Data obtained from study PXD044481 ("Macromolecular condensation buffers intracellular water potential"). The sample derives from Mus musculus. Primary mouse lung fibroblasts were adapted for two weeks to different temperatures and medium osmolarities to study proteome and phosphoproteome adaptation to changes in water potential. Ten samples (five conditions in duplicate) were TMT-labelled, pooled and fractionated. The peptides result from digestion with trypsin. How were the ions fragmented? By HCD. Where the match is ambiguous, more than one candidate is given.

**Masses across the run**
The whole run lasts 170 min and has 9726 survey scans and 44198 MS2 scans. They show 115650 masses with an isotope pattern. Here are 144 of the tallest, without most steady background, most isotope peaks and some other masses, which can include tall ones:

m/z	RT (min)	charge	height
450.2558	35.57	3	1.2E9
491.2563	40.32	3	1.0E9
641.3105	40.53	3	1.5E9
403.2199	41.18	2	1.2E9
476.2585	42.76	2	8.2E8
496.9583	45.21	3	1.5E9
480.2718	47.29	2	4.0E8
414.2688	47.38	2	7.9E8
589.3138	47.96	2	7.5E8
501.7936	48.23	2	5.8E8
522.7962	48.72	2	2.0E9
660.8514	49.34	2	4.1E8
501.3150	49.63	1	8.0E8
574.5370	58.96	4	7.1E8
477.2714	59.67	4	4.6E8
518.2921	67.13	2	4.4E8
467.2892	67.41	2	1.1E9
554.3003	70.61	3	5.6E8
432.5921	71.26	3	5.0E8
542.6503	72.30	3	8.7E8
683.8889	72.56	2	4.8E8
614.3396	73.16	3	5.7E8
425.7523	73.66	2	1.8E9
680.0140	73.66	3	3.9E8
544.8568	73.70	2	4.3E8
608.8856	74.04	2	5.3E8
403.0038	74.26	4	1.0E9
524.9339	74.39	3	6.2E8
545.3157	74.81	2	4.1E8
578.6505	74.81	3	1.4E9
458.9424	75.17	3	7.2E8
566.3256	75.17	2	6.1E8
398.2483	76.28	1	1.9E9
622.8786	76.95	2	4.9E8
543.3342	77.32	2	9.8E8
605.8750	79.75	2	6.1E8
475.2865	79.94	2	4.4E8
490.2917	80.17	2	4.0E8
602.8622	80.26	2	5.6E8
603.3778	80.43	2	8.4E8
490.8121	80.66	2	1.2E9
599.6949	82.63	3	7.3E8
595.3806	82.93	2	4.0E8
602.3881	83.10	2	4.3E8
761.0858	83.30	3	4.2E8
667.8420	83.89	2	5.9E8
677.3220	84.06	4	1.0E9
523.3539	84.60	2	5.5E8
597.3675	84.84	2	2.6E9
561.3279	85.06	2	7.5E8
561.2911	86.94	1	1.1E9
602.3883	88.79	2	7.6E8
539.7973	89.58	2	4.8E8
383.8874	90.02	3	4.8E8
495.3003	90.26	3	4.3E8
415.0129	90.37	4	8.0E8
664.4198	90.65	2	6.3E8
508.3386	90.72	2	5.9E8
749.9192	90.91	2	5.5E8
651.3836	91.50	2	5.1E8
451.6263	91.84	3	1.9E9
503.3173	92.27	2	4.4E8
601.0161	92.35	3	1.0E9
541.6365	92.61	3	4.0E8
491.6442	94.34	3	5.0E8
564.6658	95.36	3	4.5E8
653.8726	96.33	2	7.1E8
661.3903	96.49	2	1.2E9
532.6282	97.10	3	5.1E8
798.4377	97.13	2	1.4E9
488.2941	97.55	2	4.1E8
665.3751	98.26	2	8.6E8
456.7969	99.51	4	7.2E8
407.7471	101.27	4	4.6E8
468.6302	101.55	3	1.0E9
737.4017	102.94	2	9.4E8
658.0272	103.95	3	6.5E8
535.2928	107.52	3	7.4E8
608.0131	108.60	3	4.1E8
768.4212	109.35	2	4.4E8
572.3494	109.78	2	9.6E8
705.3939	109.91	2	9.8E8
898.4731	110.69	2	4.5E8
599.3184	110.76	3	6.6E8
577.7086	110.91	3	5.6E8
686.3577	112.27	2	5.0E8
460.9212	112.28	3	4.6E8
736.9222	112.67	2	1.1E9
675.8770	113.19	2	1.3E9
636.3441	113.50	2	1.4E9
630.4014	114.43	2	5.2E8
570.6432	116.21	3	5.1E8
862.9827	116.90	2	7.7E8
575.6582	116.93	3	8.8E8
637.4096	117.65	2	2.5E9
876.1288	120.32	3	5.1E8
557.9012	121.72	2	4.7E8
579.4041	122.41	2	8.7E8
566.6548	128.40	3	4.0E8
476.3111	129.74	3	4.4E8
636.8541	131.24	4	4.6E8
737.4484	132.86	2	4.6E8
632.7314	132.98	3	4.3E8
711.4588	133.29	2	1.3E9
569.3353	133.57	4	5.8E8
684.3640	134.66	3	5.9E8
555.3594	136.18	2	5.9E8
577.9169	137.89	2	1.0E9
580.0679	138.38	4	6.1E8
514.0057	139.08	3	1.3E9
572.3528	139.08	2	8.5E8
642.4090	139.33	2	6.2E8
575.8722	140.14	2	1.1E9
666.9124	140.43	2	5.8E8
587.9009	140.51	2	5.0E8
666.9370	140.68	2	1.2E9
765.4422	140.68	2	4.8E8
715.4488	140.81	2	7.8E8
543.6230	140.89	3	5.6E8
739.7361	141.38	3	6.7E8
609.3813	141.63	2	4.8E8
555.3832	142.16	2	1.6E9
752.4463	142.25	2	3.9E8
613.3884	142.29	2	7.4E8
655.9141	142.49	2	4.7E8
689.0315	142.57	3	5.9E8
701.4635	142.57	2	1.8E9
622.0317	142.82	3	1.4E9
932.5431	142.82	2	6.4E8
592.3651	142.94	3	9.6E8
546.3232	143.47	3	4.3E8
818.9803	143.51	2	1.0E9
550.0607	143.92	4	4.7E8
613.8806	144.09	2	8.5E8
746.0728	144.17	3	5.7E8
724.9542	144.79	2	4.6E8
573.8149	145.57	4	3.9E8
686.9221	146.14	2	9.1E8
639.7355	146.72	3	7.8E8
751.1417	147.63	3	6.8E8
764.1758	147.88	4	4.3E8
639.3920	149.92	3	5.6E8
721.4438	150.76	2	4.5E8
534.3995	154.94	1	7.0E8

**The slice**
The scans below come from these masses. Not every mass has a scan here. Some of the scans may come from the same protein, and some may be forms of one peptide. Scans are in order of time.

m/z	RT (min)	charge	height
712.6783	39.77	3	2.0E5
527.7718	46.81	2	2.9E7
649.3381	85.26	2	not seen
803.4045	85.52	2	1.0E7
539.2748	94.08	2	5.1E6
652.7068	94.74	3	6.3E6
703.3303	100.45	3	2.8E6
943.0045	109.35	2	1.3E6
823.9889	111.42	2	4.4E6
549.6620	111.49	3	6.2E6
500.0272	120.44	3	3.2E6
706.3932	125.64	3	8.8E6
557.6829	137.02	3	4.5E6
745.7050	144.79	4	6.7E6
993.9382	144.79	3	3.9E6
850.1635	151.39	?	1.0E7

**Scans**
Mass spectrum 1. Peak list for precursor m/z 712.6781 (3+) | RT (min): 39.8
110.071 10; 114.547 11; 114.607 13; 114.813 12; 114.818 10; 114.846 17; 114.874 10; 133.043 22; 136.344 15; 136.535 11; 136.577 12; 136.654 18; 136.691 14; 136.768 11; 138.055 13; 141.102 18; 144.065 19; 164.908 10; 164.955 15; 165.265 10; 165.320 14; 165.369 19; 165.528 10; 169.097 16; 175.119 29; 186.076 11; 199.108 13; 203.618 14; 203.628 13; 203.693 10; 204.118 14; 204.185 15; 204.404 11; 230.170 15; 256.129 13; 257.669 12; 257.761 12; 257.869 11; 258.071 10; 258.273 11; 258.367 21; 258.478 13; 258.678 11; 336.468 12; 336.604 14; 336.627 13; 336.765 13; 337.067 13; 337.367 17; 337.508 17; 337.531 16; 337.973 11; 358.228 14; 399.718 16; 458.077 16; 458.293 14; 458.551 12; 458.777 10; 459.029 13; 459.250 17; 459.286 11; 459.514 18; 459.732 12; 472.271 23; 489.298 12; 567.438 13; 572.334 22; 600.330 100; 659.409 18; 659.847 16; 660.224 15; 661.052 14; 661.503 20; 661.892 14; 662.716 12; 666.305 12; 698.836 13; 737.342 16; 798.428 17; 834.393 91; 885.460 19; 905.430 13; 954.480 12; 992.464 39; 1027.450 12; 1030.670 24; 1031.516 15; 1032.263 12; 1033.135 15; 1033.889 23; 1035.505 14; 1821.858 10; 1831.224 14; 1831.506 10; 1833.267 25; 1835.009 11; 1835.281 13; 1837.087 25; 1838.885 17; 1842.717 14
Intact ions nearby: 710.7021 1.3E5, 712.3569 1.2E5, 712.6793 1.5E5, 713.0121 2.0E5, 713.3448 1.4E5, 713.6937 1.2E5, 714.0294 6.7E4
Proposed peptide: (+229.16)-QNQPTSC(+57.02)VSAPASSETSR
Assignment confidence: 99%
Annotation: 175.12 [y1] | 666.31 [y6] | 737.34 [y7] | 834.39 [y8] | 905.43 [y9] | 992.46 [y10] | 358.23 [b1] | 472.27 [b2] | 600.33 [b3] | 798.43 [b5] | 885.46 [b6] | 572.33 [a3] | 256.13 [internal SAP] | 133.04 [immonium C(cam)] | 230.17 [cleaved tag]

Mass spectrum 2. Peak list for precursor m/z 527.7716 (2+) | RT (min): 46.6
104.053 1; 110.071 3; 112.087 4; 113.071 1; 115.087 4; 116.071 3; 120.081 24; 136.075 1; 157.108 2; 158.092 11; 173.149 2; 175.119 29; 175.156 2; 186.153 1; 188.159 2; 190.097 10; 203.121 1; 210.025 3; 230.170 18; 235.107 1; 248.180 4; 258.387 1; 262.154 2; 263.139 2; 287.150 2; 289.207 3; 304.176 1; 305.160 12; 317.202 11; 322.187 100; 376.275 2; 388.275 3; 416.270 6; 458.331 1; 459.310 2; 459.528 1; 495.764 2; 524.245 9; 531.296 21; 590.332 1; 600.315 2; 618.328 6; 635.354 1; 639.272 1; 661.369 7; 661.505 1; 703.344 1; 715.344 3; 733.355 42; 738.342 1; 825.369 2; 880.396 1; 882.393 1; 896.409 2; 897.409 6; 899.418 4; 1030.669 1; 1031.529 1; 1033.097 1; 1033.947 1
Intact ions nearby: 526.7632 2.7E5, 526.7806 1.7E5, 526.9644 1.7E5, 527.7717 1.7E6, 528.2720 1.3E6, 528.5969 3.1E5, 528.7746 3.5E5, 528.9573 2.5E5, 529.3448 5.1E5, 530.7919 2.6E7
Proposed peptide: (+229.16)-SVDSDFR
Assignment confidence: 99%
Annotation: 175.12 [y1] | 322.19 [y2] | 524.25 [y4] | 639.27 [y5] | 738.34 [y6] | 317.20 [b1] | 416.27 [b2] | 531.30 [b3] | 618.33 [b4] | 733.36 [b5] | 157.11 [y1-H2O] | 158.09 [y1-NH3] | 304.18 [y2-H2O] | 305.16 [y2-NH3] | 600.32 [b4-H2O] | 715.34 [b5-H2O] | 289.21 [a1] | 388.28 [a2] | 590.33 [a4] | 112.09 [immonium R-NH3] | 120.08 [immonium F] | 230.17 [cleaved tag]

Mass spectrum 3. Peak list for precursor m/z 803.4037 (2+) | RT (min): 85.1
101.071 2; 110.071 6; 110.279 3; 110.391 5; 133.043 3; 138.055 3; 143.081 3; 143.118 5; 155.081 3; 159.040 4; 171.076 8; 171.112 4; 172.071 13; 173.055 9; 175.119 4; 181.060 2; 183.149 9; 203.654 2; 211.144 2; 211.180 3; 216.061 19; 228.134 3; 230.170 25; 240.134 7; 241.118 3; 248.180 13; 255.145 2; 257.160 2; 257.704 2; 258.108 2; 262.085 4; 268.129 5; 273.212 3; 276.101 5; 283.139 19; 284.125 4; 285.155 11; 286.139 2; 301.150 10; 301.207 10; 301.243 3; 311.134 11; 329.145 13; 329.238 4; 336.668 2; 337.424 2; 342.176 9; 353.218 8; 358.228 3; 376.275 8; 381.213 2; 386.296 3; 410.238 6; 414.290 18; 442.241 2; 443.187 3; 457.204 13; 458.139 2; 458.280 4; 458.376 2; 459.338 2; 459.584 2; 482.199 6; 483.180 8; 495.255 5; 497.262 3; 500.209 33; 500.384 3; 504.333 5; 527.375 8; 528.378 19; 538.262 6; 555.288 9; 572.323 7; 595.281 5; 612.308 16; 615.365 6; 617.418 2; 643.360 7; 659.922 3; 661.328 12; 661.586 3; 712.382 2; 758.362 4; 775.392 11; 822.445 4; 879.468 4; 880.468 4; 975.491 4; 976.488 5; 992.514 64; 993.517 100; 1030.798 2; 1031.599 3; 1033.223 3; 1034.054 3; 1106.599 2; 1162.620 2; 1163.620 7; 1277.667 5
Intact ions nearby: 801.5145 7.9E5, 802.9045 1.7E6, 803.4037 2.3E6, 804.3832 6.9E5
Proposed peptide: no confident match

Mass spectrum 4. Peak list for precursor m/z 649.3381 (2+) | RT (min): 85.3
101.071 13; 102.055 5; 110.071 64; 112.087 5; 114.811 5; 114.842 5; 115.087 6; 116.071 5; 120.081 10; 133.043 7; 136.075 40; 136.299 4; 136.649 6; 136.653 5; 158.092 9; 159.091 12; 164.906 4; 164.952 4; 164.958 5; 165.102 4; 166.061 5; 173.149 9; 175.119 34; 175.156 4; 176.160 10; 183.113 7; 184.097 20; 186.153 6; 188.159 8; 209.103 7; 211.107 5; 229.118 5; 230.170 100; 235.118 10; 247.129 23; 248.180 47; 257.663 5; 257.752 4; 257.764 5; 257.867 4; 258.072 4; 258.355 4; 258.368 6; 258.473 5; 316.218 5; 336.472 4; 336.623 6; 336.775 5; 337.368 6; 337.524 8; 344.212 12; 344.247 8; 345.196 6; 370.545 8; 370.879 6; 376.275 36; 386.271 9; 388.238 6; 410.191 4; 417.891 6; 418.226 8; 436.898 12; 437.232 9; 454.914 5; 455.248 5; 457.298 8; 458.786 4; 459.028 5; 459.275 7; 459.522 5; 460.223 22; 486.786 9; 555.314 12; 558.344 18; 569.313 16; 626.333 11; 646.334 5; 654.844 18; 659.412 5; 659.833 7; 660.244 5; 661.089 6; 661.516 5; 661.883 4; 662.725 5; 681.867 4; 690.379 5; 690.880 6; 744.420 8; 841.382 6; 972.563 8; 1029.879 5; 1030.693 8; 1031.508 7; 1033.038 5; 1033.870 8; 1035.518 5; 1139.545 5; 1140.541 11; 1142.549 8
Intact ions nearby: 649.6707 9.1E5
Proposed peptide: (+229.16)-NITWYSER
Assignment confidence: 55%
Annotation: 175.12 [y1] | 841.38 [y6] | 344.21 [b1] | 457.30 [b2] | 558.34 [b3] | 744.42 [b4] | 158.09 [y1-NH3] | 316.22 [a1] | 102.06 [immonium E] | 112.09 [immonium R-NH3] | 136.08 [immonium Y] | 159.09 [immonium W] | 230.17 [cleaved tag]

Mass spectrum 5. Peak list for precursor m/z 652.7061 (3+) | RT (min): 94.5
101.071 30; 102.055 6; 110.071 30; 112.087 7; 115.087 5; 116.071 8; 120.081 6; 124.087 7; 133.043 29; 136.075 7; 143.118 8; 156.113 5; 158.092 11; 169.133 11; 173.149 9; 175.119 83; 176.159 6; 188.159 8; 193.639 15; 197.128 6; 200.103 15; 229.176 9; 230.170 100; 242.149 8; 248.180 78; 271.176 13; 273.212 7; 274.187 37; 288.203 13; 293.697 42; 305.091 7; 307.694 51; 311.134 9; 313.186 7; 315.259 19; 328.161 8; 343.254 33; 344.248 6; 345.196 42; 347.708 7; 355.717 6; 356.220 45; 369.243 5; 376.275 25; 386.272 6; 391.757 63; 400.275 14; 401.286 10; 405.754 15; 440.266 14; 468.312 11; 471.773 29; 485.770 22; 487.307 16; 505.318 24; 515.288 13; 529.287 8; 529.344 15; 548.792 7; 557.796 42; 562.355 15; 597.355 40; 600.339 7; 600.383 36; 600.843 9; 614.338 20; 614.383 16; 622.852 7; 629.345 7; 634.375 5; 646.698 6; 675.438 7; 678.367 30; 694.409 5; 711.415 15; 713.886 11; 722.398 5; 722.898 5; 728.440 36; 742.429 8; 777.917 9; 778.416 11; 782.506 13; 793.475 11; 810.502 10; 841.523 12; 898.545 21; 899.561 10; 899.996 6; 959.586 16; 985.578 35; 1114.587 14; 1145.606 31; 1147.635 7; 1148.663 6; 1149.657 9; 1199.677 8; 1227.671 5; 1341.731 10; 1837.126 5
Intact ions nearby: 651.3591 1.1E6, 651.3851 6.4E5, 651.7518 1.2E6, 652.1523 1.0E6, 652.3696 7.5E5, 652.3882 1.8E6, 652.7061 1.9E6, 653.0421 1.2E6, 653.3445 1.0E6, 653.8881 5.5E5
Proposed peptide: (+229.16)-RVEPVC(+57.02)SGLQAQILR as its M+1 isotope
Assignment confidence: 90%
Annotation: 175.12 [y1] | 288.20 [y2] | 401.29 [y3] | 529.34 [y4] | 600.38 [y5] | 728.44 [y6] | 841.52 [y7] | 898.55 [y8] | 985.58 [y9] | 1145.61 [y10] | 1341.73 [y12] | 386.27 [b1] | 193.64 [b1^2] | 614.38 [b3] | 307.69 [b3^2] | 356.22 [b4^2] | 810.50 [b5] | 405.75 [b5^2] | 485.77 [b6^2] | 529.29 [b7^2] | 1114.59 [b8] | 557.80 [b8^2] | 1227.67 [b9] | 614.34 [b9^2] | 678.37 [b10^2] | 713.89 [b11^2] | 777.92 [b12^2] | 158.09 [y1-NH3] | 271.18 [y2-NH3] | 711.42 [y6-NH3] | 468.31 [b2-NH3] | 597.36 [b3-NH3] | 694.41 [b4-NH3] | 347.71 [b4-NH3^2] | 793.48 [b5-NH3] | 548.79 [b8-H2O^2] | 782.51 [a5] | 1199.68 [a9] | 646.70 [prec-NH3^3] | 169.13 [internal PV-CO] | 197.13 [internal PV] | 200.10 [internal QA] | 242.15 [internal LQ] | 305.09 [internal C(+57.02)SG] | 313.19 [internal LQA] | 328.16 [internal QAQ] | 101.07 [immonium Q] | 102.06 [immonium E] | 112.09 [immonium R-NH3] | 133.04 [immonium C(cam)] | 230.17 [cleaved tag] | 778.42 [b12^2+i]

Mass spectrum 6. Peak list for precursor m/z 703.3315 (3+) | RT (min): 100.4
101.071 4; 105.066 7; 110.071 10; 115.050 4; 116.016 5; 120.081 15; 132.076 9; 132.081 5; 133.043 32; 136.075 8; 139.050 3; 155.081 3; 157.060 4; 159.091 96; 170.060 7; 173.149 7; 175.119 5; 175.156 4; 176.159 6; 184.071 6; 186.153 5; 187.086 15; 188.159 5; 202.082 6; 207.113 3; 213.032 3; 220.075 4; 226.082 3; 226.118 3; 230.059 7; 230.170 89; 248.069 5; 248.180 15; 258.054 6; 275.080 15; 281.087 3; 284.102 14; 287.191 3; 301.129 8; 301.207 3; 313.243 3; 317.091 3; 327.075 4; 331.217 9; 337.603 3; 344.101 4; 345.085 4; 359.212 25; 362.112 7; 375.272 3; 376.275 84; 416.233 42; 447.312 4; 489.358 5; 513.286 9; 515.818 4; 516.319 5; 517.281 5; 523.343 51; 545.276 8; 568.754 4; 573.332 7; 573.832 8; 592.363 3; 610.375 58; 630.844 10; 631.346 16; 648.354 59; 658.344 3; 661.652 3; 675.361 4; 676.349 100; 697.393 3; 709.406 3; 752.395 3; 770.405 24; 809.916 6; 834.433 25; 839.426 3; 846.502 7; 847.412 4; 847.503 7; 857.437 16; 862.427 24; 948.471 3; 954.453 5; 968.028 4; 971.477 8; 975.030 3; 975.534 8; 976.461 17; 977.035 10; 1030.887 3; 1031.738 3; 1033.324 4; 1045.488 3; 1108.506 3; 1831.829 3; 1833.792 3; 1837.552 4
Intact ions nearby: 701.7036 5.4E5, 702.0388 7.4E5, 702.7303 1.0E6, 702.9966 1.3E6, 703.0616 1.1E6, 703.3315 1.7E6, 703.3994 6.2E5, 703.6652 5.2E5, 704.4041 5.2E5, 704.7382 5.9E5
Proposed peptide: (+229.16)-EGPYWNC(+57.02)NSC(+57.02)SFK(+229.16) as its M+1 isotope
Assignment confidence: 99%
Annotation: 376.28 [y1] | 523.34 [y2] | 610.38 [y3] | 770.41 [y4] | 857.44 [y5] | 971.48 [y6] | 359.21 [b1] | 416.23 [b2] | 513.29 [b3] | 676.35 [b4] | 862.43 [b5] | 592.36 [y3-H2O] | 752.40 [y4-H2O] | 839.43 [y5-H2O] | 954.45 [y6-NH3] | 658.34 [b4-H2O] | 331.22 [a1] | 648.35 [a4] | 834.43 [a5] | 155.08 [internal GP] | 184.07 [internal NS-H2O] | 202.08 [internal NS] | 220.08 [internal SC(+57.02)-CO] | 230.06 [internal SC(+57.02)-H2O] | 248.07 [internal SC(+57.02)] | 275.08 [internal NC(+57.02)] | 301.13 [internal WN] | 344.10 [internal C(+57.02)NS-H2O] | 362.11 [internal C(+57.02)NS] | 120.08 [immonium F] | 133.04 [immonium C(cam)] | 136.08 [immonium Y] | 159.09 [immonium W] | 230.17 [cleaved tag]

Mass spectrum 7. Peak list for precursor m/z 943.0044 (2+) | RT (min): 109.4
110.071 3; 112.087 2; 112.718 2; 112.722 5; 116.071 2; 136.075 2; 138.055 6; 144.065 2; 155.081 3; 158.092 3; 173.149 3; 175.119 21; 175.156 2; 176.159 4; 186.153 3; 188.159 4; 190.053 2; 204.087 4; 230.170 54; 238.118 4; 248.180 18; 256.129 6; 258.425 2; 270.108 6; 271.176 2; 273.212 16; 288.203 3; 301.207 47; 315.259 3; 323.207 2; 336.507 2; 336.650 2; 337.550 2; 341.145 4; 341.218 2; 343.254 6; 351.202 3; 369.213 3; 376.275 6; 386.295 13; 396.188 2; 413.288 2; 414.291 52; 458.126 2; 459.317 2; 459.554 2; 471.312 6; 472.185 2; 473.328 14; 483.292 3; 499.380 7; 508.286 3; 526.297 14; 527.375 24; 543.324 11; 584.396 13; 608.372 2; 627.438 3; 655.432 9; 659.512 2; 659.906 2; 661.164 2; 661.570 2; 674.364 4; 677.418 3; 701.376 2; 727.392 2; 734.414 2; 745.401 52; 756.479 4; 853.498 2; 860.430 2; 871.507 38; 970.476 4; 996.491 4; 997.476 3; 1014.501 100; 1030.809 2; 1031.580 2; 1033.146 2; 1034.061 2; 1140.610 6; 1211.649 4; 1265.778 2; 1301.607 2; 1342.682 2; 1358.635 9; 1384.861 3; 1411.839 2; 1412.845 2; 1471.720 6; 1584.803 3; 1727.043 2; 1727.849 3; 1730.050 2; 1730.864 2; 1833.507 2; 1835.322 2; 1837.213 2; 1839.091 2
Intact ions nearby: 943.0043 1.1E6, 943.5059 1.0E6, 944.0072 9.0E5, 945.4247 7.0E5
Proposed peptide: (+229.16)-ALIGATDPGDAMPGTIR
Assignment confidence: 99%
Annotation: 175.12 [y1] | 288.20 [y2] | 543.32 [y5] | 674.36 [y6] | 745.40 [y7] | 860.43 [y8] | 1014.50 [y10] | 1301.61 [y13] | 1358.64 [y14] | 1471.72 [y15] | 1584.80 [y16] | 301.21 [b1] | 414.29 [b2] | 527.38 [b3] | 584.40 [b4] | 655.43 [b5] | 756.48 [b6] | 871.51 [b7] | 1140.61 [b10] | 1211.65 [b11] | 1342.68 [b12] | 158.09 [y1-NH3] | 271.18 [y2-NH3] | 526.30 [y5-NH3] | 727.39 [y7-H2O] | 996.49 [y10-H2O] | 997.48 [y10-NH3] | 853.50 [b7-H2O] | 273.21 [a1] | 386.30 [a2] | 499.38 [a3] | 627.44 [a5] | 155.08 [internal PG] | 238.12 [internal PGT-H2O] | 256.13 [internal PGT] | 270.11 [internal DPG] | 341.15 [internal PGDA] | 369.21 [internal PGTI] | 472.19 [internal PGDAM] | 112.09 [immonium R-NH3] | 230.17 [cleaved tag]

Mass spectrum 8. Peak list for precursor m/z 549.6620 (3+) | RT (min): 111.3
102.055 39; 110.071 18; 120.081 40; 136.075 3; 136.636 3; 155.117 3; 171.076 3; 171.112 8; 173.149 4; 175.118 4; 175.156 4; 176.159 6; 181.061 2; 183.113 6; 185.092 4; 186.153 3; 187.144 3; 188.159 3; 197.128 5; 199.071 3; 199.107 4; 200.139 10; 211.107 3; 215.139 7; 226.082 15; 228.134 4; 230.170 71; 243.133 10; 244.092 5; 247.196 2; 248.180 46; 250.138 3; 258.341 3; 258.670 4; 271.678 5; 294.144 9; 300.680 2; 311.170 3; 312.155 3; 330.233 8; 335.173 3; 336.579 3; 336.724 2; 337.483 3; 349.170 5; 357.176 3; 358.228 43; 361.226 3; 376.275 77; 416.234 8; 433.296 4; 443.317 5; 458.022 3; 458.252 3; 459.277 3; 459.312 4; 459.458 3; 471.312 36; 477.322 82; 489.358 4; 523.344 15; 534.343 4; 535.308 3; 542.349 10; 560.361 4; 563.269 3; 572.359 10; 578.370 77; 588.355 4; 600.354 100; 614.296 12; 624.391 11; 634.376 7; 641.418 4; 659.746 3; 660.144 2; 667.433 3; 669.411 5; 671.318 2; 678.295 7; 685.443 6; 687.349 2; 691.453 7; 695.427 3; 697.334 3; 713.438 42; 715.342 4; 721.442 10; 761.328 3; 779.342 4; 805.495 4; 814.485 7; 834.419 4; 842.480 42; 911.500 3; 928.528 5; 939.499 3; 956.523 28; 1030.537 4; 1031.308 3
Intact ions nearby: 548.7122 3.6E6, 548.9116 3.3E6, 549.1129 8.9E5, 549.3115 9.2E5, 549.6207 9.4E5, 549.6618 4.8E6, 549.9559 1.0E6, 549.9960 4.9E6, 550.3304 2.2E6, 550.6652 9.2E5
Proposed peptide: (+229.16)-QLELENLTTK(+229.16)
Assignment confidence: 99%
Annotation: 376.28 [y1] | 477.32 [y2] | 578.37 [y3] | 691.45 [y4] | 805.50 [y5] | 358.23 [b1] | 471.31 [b2] | 600.35 [b3] | 713.44 [b4] | 842.48 [b5] | 956.52 [b6] | 459.31 [y2-H2O] | 560.36 [y3-H2O] | 695.43 [b4-H2O] | 939.50 [b6-NH3] | 330.23 [a1] | 443.32 [a2] | 572.36 [a3] | 685.44 [a4] | 814.49 [a5] | 928.53 [a6] | 187.14 [internal LT-CO] | 197.13 [internal LT-H2O] | 200.14 [internal NL-CO] | 215.14 [internal LT] | 226.08 [internal EN-H2O] | 228.13 [internal NL] | 243.13 [internal LE] | 244.09 [internal EN] | 357.18 [internal LEN] | 102.06 [immonium E] | 230.17 [cleaved tag]

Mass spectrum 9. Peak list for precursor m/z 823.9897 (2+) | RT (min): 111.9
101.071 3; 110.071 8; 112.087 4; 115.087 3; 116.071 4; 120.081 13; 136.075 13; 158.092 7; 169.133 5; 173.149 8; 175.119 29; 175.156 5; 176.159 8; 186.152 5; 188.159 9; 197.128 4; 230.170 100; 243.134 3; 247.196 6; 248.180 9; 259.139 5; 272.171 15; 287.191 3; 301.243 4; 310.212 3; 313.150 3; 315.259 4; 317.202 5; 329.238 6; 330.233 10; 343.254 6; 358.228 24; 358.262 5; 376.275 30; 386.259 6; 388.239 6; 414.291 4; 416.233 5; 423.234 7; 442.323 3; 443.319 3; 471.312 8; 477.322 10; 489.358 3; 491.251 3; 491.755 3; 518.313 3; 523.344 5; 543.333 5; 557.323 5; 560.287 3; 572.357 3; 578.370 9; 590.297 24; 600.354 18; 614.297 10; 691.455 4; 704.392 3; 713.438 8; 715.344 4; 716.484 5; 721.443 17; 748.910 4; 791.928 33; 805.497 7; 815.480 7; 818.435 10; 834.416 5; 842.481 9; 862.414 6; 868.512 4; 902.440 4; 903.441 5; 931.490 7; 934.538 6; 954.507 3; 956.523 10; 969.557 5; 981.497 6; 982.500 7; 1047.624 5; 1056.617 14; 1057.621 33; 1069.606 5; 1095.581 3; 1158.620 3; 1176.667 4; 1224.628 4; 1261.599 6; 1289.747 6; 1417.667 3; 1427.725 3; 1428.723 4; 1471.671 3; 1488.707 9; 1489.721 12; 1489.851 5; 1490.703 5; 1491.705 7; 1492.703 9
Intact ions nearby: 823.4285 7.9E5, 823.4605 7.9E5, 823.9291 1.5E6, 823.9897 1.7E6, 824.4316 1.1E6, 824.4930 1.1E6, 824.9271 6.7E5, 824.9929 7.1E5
Same neutral mass as scan 8, in a different charge state. Recurring here: scan 8's b4, b5, b6, y1, y2, y3, y4 and y5.
Proposed peptide: (+229.16)-QLELENLTTK(+229.16)
Assignment confidence: 99%
Annotation: 376.28 [y1] | 477.32 [y2] | 578.37 [y3] | 691.46 [y4] | 805.50 [y5] | 934.54 [y6] | 1047.62 [y7] | 1176.67 [y8] | 1289.75 [y9] | 358.23 [b1] | 471.31 [b2] | 600.35 [b3] | 713.44 [b4] | 842.48 [b5] | 956.52 [b6] | 1069.61 [b7] | 358.26 [y1-H2O] | 330.23 [a1] | 443.32 [a2] | 572.36 [a3] | 815.48 [prec-NH3^2] | 101.07 [immonium Q] | 230.17 [cleaved tag]

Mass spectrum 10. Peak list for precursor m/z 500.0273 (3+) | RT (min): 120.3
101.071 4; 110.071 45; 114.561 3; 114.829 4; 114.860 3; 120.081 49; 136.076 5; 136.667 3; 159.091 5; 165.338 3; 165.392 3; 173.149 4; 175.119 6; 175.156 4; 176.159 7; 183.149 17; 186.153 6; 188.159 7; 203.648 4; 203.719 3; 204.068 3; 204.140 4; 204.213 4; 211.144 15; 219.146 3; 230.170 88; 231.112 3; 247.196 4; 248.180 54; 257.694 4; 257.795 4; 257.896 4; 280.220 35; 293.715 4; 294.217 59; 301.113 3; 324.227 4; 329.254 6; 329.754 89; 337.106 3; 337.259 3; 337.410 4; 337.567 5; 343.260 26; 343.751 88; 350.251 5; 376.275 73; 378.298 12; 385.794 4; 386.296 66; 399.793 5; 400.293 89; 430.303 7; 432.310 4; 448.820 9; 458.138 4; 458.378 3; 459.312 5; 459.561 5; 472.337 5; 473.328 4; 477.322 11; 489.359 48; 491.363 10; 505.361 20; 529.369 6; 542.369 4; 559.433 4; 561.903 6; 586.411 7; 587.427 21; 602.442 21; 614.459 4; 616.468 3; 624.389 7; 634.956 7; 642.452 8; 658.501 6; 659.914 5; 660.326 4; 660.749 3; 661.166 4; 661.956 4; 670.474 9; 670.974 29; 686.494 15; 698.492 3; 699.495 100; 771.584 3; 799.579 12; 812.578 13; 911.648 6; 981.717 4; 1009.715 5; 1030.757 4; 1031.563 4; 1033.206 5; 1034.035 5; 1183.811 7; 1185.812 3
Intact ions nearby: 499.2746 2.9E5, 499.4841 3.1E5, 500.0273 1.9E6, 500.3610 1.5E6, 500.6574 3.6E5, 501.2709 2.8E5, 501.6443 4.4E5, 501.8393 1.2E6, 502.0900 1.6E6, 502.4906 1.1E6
Proposed peptide: (+229.16)-K(+229.16)VLPLLK(+229.16)
Assignment confidence: 99%
Annotation: 376.28 [y1] | 489.36 [y2] | 602.44 [y3] | 699.50 [y4] | 350.25 [y4^2] | 812.58 [y5] | 911.65 [y6] | 587.43 [b1] | 294.22 [b1^2] | 686.49 [b2] | 343.75 [b2^2] | 799.58 [b3] | 400.29 [b3^2] | 448.82 [b4^2] | 1009.72 [b5] | 505.36 [b5^2] | 561.90 [b6^2] | 472.34 [y2-NH3] | 559.43 [a1] | 658.50 [a2] | 771.58 [a3] | 981.72 [a5] | 183.15 [internal LP-CO] | 211.14 [internal LP] | 324.23 [internal LPL] | 230.17 [cleaved tag]

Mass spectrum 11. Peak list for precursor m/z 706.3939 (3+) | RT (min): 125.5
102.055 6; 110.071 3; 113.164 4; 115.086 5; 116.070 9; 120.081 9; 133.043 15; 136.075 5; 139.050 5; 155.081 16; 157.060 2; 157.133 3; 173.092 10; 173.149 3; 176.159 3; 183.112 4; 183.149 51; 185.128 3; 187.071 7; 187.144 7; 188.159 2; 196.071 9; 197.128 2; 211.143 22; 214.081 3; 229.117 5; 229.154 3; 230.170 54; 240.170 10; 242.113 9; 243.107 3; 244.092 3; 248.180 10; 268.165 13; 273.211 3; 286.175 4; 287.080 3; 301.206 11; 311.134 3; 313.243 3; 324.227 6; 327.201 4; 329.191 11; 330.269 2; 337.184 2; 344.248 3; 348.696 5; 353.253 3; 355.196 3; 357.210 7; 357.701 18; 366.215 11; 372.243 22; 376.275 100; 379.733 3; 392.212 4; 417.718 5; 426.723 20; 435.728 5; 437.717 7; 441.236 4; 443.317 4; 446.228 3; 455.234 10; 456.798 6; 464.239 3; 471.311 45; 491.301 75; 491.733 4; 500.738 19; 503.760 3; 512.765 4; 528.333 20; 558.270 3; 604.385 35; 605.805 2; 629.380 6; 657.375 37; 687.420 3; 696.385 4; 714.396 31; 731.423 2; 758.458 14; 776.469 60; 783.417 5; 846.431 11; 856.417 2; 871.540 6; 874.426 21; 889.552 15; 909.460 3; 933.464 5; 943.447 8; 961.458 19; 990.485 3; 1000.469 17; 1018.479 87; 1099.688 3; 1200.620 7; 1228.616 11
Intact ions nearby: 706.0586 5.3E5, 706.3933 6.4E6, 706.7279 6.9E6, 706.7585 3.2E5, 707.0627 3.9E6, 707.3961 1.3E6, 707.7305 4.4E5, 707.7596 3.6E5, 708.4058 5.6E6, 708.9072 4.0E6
Proposed peptide: (+229.16)-AAVGEGC(+57.02)SGPLLATLDK(+229.16)
Assignment confidence: 99%
Annotation: 376.28 [y1] | 491.30 [y2] | 604.39 [y3] | 776.47 [y5] | 889.55 [y6] | 1099.69 [y8] | 301.21 [b1] | 372.24 [b2] | 471.31 [b3] | 528.33 [b4] | 657.38 [b5] | 714.40 [b6] | 874.43 [b7] | 961.46 [b8] | 1018.48 [b9] | 1228.62 [b11] | 687.42 [y4-H2O] | 758.46 [y5-H2O] | 379.73 [y5-H2O^2] | 871.54 [y6-H2O] | 696.39 [b6-H2O] | 856.42 [b7-H2O] | 943.45 [b8-H2O] | 1000.47 [b9-H2O] | 273.21 [a1] | 344.25 [a2] | 443.32 [a3] | 629.38 [a5] | 846.43 [a7] | 933.46 [a8] | 990.49 [a9] | 1200.62 [a11] | 155.08 [internal GP] | 157.13 [internal LA-CO] | 173.09 [internal AT] | 183.15 [internal PL-CO] | 185.13 [internal LA] | 187.07 [internal GE] | 211.14 [internal PL] | 229.12 [internal LD] | 242.11 [internal SGP] | 244.09 [internal GEG] | 268.17 [internal GPL] | 286.18 [internal LAT] | 324.23 [internal PLL] | 355.20 [internal SGPL] | 102.06 [immonium E] | 133.04 [immonium C(cam)] | 230.17 [cleaved tag]

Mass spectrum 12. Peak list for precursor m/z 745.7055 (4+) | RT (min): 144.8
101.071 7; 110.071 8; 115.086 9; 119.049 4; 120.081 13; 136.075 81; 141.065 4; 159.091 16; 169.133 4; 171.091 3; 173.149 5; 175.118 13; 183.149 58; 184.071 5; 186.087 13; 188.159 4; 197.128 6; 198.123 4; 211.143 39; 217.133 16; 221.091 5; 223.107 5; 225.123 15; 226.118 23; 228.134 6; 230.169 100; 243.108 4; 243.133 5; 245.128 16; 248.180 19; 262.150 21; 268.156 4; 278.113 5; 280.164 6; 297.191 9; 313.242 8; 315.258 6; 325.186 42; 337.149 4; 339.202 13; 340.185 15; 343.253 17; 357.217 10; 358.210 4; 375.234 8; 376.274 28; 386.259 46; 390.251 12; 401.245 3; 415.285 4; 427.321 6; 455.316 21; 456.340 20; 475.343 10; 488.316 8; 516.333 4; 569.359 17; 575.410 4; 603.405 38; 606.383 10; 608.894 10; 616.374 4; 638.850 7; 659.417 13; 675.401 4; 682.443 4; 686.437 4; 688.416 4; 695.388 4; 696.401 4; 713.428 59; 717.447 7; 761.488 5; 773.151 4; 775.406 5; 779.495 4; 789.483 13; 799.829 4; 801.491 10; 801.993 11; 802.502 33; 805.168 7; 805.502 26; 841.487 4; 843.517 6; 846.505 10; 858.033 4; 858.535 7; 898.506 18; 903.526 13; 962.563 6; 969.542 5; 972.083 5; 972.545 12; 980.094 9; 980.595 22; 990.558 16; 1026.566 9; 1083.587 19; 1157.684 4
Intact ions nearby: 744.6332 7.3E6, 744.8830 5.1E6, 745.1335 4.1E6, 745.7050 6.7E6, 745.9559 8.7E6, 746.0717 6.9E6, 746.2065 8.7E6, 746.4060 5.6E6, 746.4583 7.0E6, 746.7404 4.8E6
Proposed peptide: (+42.01)-SLPLNPK(+229.16)PFLNGLTGK(+229.16)PVMVK(+229.16)
Assignment confidence: 90%
Annotation: 376.27 [y1] | 475.34 [y2] | 606.38 [y3] | 802.50 [y5] | 608.89 [y7^2] | 659.42 [y8^2] | 801.49 [y11^2] | 858.03 [y12^2] | 980.09 [y14^2] | 805.17 [y16^3] | 243.13 [b2] | 340.19 [b3] | 225.12 [b2-H2O] | 120.08 [immonium F] | 230.17 [cleaved tag] | 801.99 [y11^2+i] | 858.54 [y12^2+i]

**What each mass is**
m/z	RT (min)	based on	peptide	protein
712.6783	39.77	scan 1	(+229.16)-QNQPTSC(+57.02)VSAPASSETSR	Ranbp2
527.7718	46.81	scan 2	(+229.16)-SVDSDFR	Ranbp2
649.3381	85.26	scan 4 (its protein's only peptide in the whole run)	(+229.16)-NITWYSER (uncertain)	Dym, if the peptide is right (rests on one peptide)
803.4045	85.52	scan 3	unknown	-
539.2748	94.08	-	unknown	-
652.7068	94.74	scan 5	(+229.16)-RVEPVC(+57.02)SGLQAQILR as its M+1 isotope	-
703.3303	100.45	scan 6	(+229.16)-EGPYWNC(+57.02)NSC(+57.02)SFK(+229.16) as its M+1 isotope	Ranbp2
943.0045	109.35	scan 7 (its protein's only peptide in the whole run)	(+229.16)-ALIGATDPGDAMPGTIR	Nme3 (rests on one peptide)
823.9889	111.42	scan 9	(+229.16)-QLELENLTTK(+229.16)	Ptpn1
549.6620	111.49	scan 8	(+229.16)-QLELENLTTK(+229.16)	Ptpn1
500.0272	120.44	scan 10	(+229.16)-K(+229.16)VLPLLK(+229.16)	Ranbp2 (or a close relative)
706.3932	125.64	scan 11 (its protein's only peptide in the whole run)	(+229.16)-AAVGEGC(+57.02)SGPLLATLDK(+229.16)	Fcsk (rests on one peptide)
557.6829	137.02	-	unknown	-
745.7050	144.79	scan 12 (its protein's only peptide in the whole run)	(+42.01)-SLPLNPK(+229.16)PFLNGLTGK(+229.16)PVMVK(+229.16)	Snrpf (rests on one peptide)
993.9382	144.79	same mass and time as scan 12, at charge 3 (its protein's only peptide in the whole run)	(+42.01)-SLPLNPK(+229.16)PFLNGLTGK(+229.16)PVMVK(+229.16)	Snrpf (rests on one peptide)
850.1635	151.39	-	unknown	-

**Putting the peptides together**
- Scans 1, 2, 6 and 10: 4 peptides of E3 SUMO-protein ligase RanBP2 (Ranbp2, Q9ERU9). These scans cover residues 608-614, 1346-1358, 1457-1463 and 1587-1604 of its 3053 residues. 1 of the peptides could also come from a close relative.